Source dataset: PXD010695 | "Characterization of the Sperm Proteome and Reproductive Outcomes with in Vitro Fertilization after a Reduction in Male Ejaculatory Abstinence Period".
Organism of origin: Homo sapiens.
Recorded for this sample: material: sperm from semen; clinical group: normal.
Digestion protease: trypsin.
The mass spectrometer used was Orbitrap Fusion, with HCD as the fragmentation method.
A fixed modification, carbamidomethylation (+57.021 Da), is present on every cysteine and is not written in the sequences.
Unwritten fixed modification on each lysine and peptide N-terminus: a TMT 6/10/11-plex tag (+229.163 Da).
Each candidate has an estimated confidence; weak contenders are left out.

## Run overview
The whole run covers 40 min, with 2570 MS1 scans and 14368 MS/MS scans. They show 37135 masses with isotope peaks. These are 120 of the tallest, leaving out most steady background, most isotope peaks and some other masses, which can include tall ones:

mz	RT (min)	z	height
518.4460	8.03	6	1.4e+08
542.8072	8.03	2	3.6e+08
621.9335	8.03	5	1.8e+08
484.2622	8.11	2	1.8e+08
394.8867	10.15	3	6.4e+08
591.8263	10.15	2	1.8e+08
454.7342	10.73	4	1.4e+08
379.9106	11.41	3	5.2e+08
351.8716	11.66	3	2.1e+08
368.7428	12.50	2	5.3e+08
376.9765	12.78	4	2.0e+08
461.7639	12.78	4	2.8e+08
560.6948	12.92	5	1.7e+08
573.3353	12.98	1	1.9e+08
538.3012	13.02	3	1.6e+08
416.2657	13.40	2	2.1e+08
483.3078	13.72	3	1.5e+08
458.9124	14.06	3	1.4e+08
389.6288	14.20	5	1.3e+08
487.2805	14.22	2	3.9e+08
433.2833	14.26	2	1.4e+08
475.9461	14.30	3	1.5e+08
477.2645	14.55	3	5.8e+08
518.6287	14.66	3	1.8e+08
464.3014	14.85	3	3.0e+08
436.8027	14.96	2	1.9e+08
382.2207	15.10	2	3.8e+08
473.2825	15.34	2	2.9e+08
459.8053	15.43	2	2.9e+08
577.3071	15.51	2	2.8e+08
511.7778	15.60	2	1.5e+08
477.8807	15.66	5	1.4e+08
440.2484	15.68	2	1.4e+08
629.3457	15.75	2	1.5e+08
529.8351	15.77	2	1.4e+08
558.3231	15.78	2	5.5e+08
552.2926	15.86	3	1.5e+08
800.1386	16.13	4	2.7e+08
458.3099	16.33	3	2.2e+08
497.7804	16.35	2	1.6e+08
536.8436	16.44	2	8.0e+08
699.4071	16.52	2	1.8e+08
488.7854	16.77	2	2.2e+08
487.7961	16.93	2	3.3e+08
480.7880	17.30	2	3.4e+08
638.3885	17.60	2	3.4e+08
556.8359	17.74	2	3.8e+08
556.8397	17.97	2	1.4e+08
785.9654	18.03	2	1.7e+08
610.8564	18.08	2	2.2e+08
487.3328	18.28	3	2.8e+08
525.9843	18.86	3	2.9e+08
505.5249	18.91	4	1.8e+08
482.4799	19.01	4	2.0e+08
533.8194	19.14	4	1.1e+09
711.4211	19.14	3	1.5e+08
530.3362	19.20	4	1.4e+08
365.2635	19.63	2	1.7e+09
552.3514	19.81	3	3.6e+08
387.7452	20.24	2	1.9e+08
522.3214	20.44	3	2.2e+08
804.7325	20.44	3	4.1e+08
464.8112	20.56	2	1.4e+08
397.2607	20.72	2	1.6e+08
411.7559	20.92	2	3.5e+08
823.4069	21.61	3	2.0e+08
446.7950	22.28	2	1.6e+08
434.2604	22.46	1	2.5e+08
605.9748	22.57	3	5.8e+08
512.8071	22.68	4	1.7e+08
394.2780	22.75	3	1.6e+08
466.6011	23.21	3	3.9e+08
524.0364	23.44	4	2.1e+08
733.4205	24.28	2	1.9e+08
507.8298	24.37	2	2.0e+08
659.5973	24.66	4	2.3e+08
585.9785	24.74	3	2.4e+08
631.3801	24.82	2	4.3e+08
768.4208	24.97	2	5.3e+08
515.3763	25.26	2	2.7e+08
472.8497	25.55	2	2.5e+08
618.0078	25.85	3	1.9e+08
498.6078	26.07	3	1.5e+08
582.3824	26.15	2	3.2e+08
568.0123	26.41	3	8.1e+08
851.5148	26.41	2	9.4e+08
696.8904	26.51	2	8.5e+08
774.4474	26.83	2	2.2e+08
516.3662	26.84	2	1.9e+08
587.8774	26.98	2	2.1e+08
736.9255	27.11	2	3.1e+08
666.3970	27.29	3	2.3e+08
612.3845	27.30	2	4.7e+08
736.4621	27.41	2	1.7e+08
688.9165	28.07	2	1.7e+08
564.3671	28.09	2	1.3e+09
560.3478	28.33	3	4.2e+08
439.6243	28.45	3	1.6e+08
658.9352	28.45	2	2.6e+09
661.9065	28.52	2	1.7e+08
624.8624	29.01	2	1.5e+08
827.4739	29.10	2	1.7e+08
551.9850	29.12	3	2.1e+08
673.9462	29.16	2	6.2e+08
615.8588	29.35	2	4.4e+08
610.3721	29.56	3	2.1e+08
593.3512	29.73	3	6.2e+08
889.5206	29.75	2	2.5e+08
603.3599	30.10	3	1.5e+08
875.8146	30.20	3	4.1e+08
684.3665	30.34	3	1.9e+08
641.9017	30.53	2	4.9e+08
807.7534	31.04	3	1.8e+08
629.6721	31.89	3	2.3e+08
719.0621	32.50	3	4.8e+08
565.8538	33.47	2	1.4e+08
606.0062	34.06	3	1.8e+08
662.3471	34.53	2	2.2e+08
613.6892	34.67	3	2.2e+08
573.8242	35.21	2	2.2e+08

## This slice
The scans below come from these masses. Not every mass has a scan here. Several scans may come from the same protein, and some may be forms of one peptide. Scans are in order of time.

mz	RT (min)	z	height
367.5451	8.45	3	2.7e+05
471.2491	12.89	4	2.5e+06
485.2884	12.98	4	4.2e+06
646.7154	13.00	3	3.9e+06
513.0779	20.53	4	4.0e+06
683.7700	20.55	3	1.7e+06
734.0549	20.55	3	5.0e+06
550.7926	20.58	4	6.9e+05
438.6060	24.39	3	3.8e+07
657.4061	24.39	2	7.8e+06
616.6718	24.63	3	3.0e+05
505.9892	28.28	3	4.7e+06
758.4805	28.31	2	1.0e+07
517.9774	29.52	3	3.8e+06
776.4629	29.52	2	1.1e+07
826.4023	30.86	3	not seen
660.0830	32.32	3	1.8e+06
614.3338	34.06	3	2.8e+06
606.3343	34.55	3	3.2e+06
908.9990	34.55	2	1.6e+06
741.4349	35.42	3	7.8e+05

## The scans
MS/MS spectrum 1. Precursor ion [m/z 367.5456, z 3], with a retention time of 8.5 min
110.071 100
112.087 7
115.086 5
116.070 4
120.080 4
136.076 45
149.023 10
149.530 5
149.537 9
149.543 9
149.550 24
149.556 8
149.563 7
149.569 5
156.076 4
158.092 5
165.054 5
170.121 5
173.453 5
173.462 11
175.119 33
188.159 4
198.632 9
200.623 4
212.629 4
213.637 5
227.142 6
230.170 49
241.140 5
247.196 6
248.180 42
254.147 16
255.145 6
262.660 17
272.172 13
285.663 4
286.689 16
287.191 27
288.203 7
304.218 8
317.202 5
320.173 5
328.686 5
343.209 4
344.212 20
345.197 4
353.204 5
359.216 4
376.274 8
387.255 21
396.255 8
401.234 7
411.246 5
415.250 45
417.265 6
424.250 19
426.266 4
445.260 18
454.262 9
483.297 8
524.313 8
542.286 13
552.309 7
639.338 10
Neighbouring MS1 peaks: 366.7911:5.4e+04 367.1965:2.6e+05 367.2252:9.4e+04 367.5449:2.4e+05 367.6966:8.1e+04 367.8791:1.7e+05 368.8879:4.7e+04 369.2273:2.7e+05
Peptide: NTPMRPR
Certainty: 65%
From: Microtubule-associated serine/threonine-protein kinase 4 (MAST4, O15021), if the peptide is right
Peaks accounted for:
mz,ion
230.170,intact tag
175.119,y1
344.212,b1
445.260,b2
542.286,y4-NH3
272.172,y2
639.338,y5-NH3
112.087,imm R-NH3
255.145,y2-NH3
417.265,a2
158.092,y1-NH3
411.246,y3-NH3
328.686,y5^2+
320.173,y5-NH3^2+

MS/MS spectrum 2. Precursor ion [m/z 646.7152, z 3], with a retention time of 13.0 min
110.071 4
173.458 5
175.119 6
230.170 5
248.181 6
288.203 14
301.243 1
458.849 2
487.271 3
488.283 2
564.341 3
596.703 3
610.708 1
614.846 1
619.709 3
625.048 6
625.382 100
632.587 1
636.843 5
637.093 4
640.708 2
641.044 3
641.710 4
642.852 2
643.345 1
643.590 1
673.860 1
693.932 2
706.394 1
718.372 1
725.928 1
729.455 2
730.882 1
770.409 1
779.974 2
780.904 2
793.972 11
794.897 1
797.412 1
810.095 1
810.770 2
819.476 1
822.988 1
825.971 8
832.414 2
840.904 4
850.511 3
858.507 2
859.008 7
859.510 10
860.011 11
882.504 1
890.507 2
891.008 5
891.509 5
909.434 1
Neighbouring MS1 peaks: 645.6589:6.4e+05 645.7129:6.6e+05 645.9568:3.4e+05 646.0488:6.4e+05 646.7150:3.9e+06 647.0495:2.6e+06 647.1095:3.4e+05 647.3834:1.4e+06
Peptide: KKM(+15.99)ETEAELR
Certainty: 90%
From: Cilia- and flagella-associated protein 45 (CFAP45, Q9UL16)
Peaks accounted for:
mz,ion
625.382,p-CH4SO^3+
288.203,y2
825.971,b8^2+
175.119,y1
230.170,intact tag
641.044,p-NH3^3+
488.283,y4
640.708,p-H2O^3+
725.928,b6^2+
882.504,b9^2+
718.372,y6

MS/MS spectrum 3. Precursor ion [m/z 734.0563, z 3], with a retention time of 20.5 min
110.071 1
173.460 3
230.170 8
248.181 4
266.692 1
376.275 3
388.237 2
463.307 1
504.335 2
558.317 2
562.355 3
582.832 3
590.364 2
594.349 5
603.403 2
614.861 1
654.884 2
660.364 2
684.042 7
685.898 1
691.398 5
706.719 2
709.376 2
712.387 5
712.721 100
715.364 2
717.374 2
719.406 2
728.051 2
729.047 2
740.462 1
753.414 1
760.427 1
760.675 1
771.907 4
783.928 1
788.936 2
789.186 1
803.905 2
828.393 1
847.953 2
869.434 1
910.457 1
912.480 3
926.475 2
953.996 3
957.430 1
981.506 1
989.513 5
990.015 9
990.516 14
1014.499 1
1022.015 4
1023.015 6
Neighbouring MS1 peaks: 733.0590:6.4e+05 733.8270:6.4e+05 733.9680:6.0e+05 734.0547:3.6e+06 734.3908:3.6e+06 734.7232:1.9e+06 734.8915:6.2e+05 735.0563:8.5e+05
Peptide: M(+15.99)EQEEELKDMSK
Certainty: 90%
From: Cilia- and flagella-associated protein 45 (CFAP45, Q9UL16)
Peaks accounted for:
mz,ion
712.721,p-CH4SO^3+
230.170,intact tag
594.349,y3
376.275,y1
912.480,y11^2+
709.376,y4
590.364,y6^2+
719.406,y8^2+
847.953,y10^2+
654.884,y7^2+
728.051,p-H2O^3+
803.905,b9^2+
869.434,b10^2+
463.307,y2
828.393,b5-CH4SO
783.928,y9^2+

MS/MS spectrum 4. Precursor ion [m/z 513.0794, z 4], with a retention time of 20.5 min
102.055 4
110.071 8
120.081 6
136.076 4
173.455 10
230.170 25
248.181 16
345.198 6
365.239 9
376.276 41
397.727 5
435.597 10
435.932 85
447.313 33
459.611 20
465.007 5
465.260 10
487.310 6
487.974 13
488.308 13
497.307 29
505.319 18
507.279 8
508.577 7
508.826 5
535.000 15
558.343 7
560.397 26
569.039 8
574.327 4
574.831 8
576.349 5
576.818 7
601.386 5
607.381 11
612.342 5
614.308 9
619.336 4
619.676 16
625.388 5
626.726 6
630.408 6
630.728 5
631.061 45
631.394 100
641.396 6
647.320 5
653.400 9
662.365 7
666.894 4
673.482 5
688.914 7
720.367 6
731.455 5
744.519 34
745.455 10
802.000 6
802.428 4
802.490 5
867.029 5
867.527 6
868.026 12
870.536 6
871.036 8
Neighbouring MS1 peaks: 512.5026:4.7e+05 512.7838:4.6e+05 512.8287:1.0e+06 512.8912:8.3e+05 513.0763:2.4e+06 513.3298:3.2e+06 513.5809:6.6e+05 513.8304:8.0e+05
Peptide: DKMKDAIIAK
Certainty: 99%
From: Programmed cell death 6-interacting protein (PDCD6IP, Q8WUM4)
Peaks accounted for:
mz,ion
435.932,b5^3+
376.276,y1
744.519,y5
447.313,y2
497.307,b7^3+
560.397,y3
230.170,intact tag
459.611,b6^3+
535.000,b8^3+
745.455,b7^2+
653.400,b5^2+
569.039,y9^3+
508.577,p-H2O^4+
688.914,b6^2+
345.198,b1
802.000,b8^2+
508.826,p-NH3^4+
673.482,y4

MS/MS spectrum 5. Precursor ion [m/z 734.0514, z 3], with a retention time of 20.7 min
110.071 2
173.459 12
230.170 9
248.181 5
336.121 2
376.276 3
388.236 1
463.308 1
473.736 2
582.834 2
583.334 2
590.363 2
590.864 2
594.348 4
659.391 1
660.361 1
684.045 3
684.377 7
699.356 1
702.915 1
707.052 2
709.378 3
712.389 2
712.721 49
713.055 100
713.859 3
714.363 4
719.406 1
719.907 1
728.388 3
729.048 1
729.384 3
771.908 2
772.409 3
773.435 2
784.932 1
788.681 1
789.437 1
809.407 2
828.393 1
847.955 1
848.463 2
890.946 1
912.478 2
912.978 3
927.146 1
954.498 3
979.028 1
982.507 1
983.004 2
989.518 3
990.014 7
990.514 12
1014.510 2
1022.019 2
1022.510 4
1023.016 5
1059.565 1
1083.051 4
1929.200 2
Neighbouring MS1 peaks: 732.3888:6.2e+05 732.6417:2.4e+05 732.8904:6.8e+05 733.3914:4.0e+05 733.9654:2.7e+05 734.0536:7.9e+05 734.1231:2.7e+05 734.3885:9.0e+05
The same precursor as scan 3 and at about the same time. Recurring here: scan 3's y1, y2, y3, y4, y6^2+, y8^2+, y10^2+ and y11^2+.
Peptide: M(+15.99)EQEEELKDMSK
Certainty: 90%
From: Cilia- and flagella-associated protein 45 (CFAP45, Q9UL16)
Peaks accounted for:
mz,ion
713.055,p-CH4SO^3+ isotope
712.721,p-CH4SO^3+
230.170,intact tag
594.348,y3
912.978,y11^2+ isotope
709.378,y4
376.276,y1
848.463,y10^2+ isotope
912.478,y11^2+
590.864,y6^2+ isotope
590.363,y6^2+
719.907,y8^2+ isotope
463.308,y2
699.356,b4-CH4SO
847.955,y10^2+
828.393,b5-CH4SO
719.406,y8^2+

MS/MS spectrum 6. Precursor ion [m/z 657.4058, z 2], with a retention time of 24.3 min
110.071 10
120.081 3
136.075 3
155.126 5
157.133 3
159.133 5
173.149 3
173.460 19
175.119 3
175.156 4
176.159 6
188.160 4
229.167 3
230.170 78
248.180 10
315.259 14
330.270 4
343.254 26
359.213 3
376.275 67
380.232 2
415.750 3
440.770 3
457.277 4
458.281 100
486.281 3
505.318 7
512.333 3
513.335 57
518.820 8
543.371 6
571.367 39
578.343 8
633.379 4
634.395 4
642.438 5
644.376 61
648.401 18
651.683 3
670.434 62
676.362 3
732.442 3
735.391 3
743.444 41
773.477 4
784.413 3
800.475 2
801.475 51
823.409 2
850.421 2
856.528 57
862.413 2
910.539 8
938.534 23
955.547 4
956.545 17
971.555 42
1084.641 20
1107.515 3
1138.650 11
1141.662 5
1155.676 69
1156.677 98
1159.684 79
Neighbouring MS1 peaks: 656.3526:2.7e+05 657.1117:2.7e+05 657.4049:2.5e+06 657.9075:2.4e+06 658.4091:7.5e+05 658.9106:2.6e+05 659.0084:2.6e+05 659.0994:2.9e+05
Peptide: LDIVMHK
Certainty: 99%
From: Olfactomedin-4 (OLFM4, Q6UX06)
Peaks accounted for:
mz,ion
458.281,b2
230.170,intact tag
376.275,y1
670.434,b4
644.376,y3
856.528,y5
513.335,y2
801.475,b5
971.555,y6
743.444,y4
571.367,b3
343.254,b1
938.534,b6
648.401,p-H2O^2+
315.259,a1
110.071,imm H
910.539,a6
543.371,a3
642.438,a4
773.477,a5
486.281,y6^2+

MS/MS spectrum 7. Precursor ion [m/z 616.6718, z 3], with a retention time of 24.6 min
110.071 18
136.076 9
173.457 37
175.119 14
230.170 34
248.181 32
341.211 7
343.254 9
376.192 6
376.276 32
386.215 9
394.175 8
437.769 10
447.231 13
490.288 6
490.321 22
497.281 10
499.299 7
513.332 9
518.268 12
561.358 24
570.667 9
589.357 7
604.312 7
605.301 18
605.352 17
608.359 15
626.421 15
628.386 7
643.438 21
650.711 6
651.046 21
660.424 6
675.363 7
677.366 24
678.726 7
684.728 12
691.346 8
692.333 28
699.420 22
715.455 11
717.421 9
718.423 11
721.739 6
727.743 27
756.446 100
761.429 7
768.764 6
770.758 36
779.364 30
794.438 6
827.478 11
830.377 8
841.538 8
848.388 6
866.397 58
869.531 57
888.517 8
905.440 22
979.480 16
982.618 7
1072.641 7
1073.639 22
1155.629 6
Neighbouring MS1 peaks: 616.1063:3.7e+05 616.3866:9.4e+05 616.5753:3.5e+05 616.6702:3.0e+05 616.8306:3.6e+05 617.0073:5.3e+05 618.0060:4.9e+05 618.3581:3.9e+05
Peptide: PLSTAGILSSSSAASNR
Certainty: 99%
From: Cilia- and flagella-associated protein 45 (CFAP45, Q9UL16)
Peaks accounted for:
mz,ion
756.446,b6
866.397,y9
869.531,b7
230.170,intact tag
779.364,y8
692.333,y7
699.420,b5
605.301,y6
979.480,y10
175.119,y1
447.231,y4
518.268,y5
841.538,a7
982.618,b8
628.386,b4
376.192,y3
848.388,y9-H2O

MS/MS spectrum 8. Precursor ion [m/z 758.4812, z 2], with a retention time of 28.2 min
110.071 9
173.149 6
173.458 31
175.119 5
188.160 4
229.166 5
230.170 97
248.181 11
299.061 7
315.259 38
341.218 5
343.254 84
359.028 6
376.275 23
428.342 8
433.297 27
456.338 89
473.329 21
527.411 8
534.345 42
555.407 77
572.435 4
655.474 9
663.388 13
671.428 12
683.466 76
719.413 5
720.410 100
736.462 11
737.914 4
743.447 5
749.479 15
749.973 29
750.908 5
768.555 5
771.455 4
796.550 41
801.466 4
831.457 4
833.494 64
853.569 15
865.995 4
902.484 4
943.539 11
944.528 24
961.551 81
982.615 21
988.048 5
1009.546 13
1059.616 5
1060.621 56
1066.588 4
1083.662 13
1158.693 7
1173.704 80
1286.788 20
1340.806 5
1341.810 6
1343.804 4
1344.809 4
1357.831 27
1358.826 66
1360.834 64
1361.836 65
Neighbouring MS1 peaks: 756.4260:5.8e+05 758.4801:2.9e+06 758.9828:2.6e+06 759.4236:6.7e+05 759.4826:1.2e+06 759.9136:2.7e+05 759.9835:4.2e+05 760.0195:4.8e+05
Peptide: ILVQLGETGK
Certainty: 99%
From: Coiled-coil domain-containing protein 63 (CCDC63, Q8NA47)
Peaks accounted for:
mz,ion
720.410,y5
230.170,intact tag
456.338,b2
343.254,b1
961.551,y7
1173.704,y9
555.407,b3
683.466,b4
833.494,y6
1060.621,y8
534.345,y3
796.550,b5
315.259,a1
749.973,p-NH3^2+
433.297,y2
944.528,y7-NH3
376.275,y1
982.615,b7
749.479,p-H2O^2+
853.569,b6
663.388,y4
1083.662,b8
943.539,y7-H2O
655.474,a4
428.342,a2
527.411,a3
768.555,a5
341.218,int. LVQ

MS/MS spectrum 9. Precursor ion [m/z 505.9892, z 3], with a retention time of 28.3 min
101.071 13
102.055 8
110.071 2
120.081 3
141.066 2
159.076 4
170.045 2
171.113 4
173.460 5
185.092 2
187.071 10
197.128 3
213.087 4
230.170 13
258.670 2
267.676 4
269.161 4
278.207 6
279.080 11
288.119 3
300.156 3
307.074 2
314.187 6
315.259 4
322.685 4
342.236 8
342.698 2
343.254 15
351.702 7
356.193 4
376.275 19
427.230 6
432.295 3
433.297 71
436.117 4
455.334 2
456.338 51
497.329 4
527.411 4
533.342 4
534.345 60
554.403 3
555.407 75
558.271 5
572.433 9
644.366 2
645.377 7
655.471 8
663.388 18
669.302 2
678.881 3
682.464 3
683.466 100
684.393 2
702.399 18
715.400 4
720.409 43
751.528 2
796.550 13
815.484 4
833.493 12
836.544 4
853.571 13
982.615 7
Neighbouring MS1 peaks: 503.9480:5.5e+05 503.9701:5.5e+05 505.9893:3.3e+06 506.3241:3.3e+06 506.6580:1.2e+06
The same neutral mass as scan 8, in a different charge state and at about the same time. Shared peaks include that scan's b6, b7, y1, y2, y3, y4, y5 and y6.
Peptide: ILVQLGETGK
Certainty: 99%
From: Coiled-coil domain-containing protein 63 (CCDC63, Q8NA47)
Peaks accounted for:
mz,ion
683.466,b4
555.407,b3
433.297,y2
534.345,y3
456.338,b2
720.409,y5
376.275,y1
663.388,y4
702.399,y5-H2O
343.254,b1
230.170,intact tag
796.550,b5
853.571,b6
101.071,imm Q
833.493,y6
187.071,int. GE
102.055,imm E
655.471,a4
645.377,y4-H2O
351.702,y5-H2O^2+
982.615,b7
267.676,y3^2+
171.113,int. LG
815.484,y6-H2O
159.076,int. TG
836.544,b6-NH3
315.259,a1
527.411,a3
300.156,int. LGE
288.119,int. GET
258.670,y3-H2O^2+
141.066,int. TG-H2O

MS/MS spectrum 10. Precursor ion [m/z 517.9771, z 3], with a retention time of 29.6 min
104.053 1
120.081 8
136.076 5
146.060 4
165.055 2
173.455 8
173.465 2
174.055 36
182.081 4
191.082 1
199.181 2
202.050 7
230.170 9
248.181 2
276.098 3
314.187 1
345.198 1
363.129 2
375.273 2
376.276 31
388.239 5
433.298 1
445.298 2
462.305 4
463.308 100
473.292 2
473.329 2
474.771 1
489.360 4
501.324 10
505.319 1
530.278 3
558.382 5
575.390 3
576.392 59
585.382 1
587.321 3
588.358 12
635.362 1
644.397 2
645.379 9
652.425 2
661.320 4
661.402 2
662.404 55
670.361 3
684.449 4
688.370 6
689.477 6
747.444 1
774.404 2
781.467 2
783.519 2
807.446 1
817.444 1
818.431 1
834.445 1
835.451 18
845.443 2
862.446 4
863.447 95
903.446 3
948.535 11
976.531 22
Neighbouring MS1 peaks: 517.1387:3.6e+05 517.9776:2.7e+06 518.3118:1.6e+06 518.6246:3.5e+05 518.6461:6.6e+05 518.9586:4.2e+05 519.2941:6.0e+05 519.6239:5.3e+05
Peptide: GTLSGW(+31.99)ILSK
Certainty: 90%
From: Calnexin (CANX, P27824)
Peaks accounted for:
mz,ion
463.308,y2
863.447,b6
576.392,y3
376.276,y1
976.531,b7
835.451,a6
588.358,b4
948.535,a7
501.324,b3
645.379,b5
230.170,intact tag
689.477,y4
558.382,y3-H2O
388.239,b2
276.098,int. GW(+31.99)
473.329,a3
445.298,y2-H2O
363.129,int. SGW(+31.99)
845.443,b6-H2O

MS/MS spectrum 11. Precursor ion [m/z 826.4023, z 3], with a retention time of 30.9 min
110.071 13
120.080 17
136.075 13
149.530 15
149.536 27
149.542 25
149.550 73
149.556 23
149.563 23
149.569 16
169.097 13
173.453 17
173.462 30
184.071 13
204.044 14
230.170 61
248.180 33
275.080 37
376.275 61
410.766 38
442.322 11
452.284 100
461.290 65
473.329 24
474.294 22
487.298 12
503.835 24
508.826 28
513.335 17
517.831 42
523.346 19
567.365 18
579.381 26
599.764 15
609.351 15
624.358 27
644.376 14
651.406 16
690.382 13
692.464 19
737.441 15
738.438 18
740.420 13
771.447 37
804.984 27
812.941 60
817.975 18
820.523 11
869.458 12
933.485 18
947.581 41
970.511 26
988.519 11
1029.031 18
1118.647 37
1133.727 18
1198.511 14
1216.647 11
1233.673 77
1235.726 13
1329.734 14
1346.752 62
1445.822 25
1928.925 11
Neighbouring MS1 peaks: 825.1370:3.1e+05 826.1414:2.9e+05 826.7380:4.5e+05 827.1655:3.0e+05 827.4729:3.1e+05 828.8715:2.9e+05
Peptide: FTYVTELNNDMEM(+15.99)MHK
Certainty: 55%
Could also be: FTYVTELNNDM(+15.99)EMMHK, 35%
From: Coiled-coil domain-containing protein 63 (CCDC63, Q8NA47)
Fragments explained for the first candidate:
mz,ion
376.275,y1
230.170,intact tag
970.511,b6
120.080,imm F
513.335,y2
644.376,y3
110.071,imm H
136.075,imm Y
740.420,b4

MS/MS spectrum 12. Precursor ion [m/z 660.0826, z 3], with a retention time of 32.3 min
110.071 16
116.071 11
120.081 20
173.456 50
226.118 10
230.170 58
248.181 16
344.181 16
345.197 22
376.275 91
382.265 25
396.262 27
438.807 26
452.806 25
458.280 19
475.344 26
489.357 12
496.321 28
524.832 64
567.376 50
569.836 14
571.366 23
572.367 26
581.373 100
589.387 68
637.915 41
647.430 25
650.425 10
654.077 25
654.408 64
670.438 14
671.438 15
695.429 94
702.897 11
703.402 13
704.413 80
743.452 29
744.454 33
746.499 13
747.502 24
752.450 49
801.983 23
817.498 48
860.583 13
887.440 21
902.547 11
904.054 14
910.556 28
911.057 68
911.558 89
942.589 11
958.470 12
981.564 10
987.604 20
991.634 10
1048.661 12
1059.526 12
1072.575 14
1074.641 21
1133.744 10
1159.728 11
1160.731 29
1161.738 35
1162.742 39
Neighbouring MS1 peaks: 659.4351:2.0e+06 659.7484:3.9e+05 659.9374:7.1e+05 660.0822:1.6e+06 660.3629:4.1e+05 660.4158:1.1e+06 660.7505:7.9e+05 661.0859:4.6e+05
Peptide: KGFLSGLLDNVK
Certainty: 99%
From: Mitochondrial import inner membrane translocase subunit TIM44 (TIMM44, O43615)
Peaks accounted for:
mz,ion
581.373,b7^2+
695.429,b9^2+
376.275,y1
704.413,y4
589.387,y3
524.832,b6^2+
654.408,p-NH3^3+
230.170,intact tag
752.450,b10^2+
817.498,y5
637.915,b8^2+
1162.742,b7 isotope
1161.738,b7
743.452,b10-H2O^2+
496.321,b5^2+
396.262,b3^2+
475.344,y2
654.077,p-H2O^3+
452.806,b4^2+
801.983,b11^2+
1074.641,y8
987.604,y7
120.081,imm F
1048.661,b6
1133.744,a7
991.634,b5
Apparently also in the isolation window: DLIVSALK (2+, m/z 658.93): b2 458.280, y2 489.357, b3 571.366, y4 647.430, b4 670.438, y5 746.499

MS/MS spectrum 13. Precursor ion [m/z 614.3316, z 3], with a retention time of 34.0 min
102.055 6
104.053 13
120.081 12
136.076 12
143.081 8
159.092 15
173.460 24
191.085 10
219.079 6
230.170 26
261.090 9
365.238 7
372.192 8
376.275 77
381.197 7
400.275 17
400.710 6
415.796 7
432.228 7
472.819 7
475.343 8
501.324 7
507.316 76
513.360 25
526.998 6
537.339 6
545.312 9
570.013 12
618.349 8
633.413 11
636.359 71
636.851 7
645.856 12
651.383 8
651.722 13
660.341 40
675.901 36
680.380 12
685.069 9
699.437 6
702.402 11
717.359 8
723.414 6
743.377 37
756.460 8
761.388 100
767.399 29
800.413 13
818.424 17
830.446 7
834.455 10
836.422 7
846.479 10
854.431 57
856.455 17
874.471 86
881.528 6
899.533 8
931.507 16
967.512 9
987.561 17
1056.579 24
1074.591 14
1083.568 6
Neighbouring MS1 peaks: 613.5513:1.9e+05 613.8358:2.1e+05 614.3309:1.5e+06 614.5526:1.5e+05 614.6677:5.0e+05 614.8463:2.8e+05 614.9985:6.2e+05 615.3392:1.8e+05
Peptide: SDLDTLLSMEMK
Certainty: 99%
From: Engulfment and cell motility protein 2 (ELMO2, Q96JJ3)
Peaks accounted for:
mz,ion
761.388,b5
874.471,b6
376.275,y1
507.316,y2
636.359,y3
854.431,y5
660.341,b4
743.377,b5-H2O
767.399,y4
230.170,intact tag
1056.579,b8-H2O
987.561,b7
856.455,b6-H2O
1074.591,b8
104.053,imm M
191.085,int. SM-CO
846.479,a6
967.512,y6
545.312,b3
261.090,int. ME
618.349,y3-H2O
432.228,b2
836.422,y5-H2O
219.079,int. SM
102.055,imm E

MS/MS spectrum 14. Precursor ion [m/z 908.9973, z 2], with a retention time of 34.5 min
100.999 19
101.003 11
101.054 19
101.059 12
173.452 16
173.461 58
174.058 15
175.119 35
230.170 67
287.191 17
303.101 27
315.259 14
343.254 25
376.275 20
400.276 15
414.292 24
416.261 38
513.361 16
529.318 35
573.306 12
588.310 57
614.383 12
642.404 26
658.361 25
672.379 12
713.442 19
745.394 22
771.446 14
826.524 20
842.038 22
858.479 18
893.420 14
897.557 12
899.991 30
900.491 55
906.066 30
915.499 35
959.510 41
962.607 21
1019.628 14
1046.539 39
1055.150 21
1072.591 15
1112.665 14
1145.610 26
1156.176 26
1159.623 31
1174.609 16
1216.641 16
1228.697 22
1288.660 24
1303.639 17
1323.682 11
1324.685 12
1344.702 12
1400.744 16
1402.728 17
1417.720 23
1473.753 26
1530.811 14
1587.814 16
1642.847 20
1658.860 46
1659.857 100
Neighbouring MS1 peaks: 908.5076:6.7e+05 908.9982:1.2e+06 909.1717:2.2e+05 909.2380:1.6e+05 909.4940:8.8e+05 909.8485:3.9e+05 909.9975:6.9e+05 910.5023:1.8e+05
Peptide: GLEESLGMVAQALNR
Certainty: 99%
From: Esterase OVCA2 (OVCA2, Q8WZ82)
Peaks accounted for:
mz,ion
230.170,intact tag
900.491,p-H2O^2+ isotope
959.510,y9
1046.539,b8
915.499,b7
175.119,y1
529.318,b3
1159.623,y11
899.991,p-H2O^2+
1145.610,b9
658.361,b4
1288.660,y12
1417.720,y13
745.394,b5
858.479,b6
287.191,b1
1216.641,b10
400.276,b2
1072.591,y10
771.446,y7
1344.702,b11
672.379,y6
Apparently also in the isolation window: LAVEALSSLDGDLAGR (2+, m/z 908.51): b2 414.292, y4 416.261, b3 513.361, y6 588.310, b4 642.404, b5 713.442, b6 826.524, y12 1174.609, b10 1228.697, b12 1400.744, y15 1473.753

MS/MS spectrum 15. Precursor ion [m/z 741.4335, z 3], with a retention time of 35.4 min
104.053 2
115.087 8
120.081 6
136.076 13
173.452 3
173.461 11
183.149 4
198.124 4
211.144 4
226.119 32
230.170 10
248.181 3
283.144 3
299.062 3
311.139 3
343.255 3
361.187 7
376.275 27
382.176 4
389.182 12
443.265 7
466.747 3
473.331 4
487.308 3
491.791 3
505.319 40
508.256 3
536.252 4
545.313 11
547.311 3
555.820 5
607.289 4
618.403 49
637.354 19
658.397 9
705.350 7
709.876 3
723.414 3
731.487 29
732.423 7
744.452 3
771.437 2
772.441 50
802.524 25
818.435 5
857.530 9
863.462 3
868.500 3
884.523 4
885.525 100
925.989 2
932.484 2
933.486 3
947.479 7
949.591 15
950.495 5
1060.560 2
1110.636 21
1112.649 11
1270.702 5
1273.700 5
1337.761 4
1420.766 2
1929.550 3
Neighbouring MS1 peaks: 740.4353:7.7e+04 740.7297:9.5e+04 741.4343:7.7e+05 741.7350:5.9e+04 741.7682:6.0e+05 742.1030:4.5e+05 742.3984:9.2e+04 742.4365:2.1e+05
Peptide: VTDINLPQYFAIIEK
Certainty: 99%
From: Coiled-coil domain-containing protein 63 (CCDC63, Q8NA47)
Peaks accounted for:
mz,ion
885.525,b6
772.441,b5
618.403,y3
505.319,y2
226.119,int. PQ
731.487,y4
376.275,y1
802.524,y5
1110.636,b8
949.591,y6
136.076,imm Y
389.182,int. PQY
1112.649,y7
545.313,b3
230.170,intact tag
658.397,b4
857.530,a6
120.081,imm F
1273.700,b9
183.149,int. LP-CO
1337.761,y9
536.252,int. PQYF
211.144,int. LP
382.176,int. YFA
607.289,int. PQYFA
198.124,int. PQ-CO
487.308,y2-H2O
283.144,int. YF-CO
311.139,int. YF
868.500,b6-NH3
1420.766,b10
Apparently also in the isolation window: IFQNMSPLLELSSENLR (3+, m/z 740.74): y6 705.350, b4 732.423, y7 818.435, b5 863.462, y8 947.479, b6 950.495, y9 1060.560, y11 1270.702

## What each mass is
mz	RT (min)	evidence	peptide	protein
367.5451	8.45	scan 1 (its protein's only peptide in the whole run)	NTPMRPR (uncertain)	MAST4, if the peptide is right (rests on one peptide)
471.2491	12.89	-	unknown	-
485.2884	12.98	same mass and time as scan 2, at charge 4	KKM(+15.99)ETEAELR	CFAP45
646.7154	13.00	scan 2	KKM(+15.99)ETEAELR	CFAP45
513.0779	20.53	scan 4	DKMKDAIIAK	PDCD6IP
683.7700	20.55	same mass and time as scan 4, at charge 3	DKMKDAIIAK	PDCD6IP
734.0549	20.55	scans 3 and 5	M(+15.99)EQEEELKDMSK	CFAP45
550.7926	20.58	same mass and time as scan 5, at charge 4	M(+15.99)EQEEELKDMSK	CFAP45
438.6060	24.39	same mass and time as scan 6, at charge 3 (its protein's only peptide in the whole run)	LDIVMHK	OLFM4 (rests on one peptide)
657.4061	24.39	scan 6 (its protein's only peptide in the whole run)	LDIVMHK	OLFM4 (rests on one peptide)
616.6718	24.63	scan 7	PLSTAGILSSSSAASNR	CFAP45
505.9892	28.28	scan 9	ILVQLGETGK	CCDC63
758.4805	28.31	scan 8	ILVQLGETGK	CCDC63
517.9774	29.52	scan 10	GTLSGW(+31.99)ILSK	CANX
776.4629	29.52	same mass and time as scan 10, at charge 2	GTLSGW(+31.99)ILSK	CANX
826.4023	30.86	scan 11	FTYVTELNNDMEM(+15.99)MHK (site uncertain)	CCDC63
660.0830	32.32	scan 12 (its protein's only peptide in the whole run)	KGFLSGLLDNVK	TIMM44 (rests on one peptide)
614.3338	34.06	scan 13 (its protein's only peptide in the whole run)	SDLDTLLSMEMK	ELMO2 (rests on one peptide)
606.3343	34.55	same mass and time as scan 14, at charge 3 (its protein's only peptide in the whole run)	GLEESLGMVAQALNR	OVCA2 (rests on one peptide)
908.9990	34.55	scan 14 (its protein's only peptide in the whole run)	GLEESLGMVAQALNR	OVCA2 (rests on one peptide)
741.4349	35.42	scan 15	VTDINLPQYFAIIEK	CCDC63

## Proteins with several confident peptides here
- Scans 2, 3, 5 and 7: 3 peptides of Cilia- and flagella-associated protein 45 (CFAP45, Q9UL16). These scans cover residues 2-18, 185-196 and 412-421 of its 551 residues.
- Scans 8, 9, 11 and 15: 3 peptides of Coiled-coil domain-containing protein 63 (CCDC63, Q8NA47). These scans cover residues 337-352 and 428-452 of its 563 residues.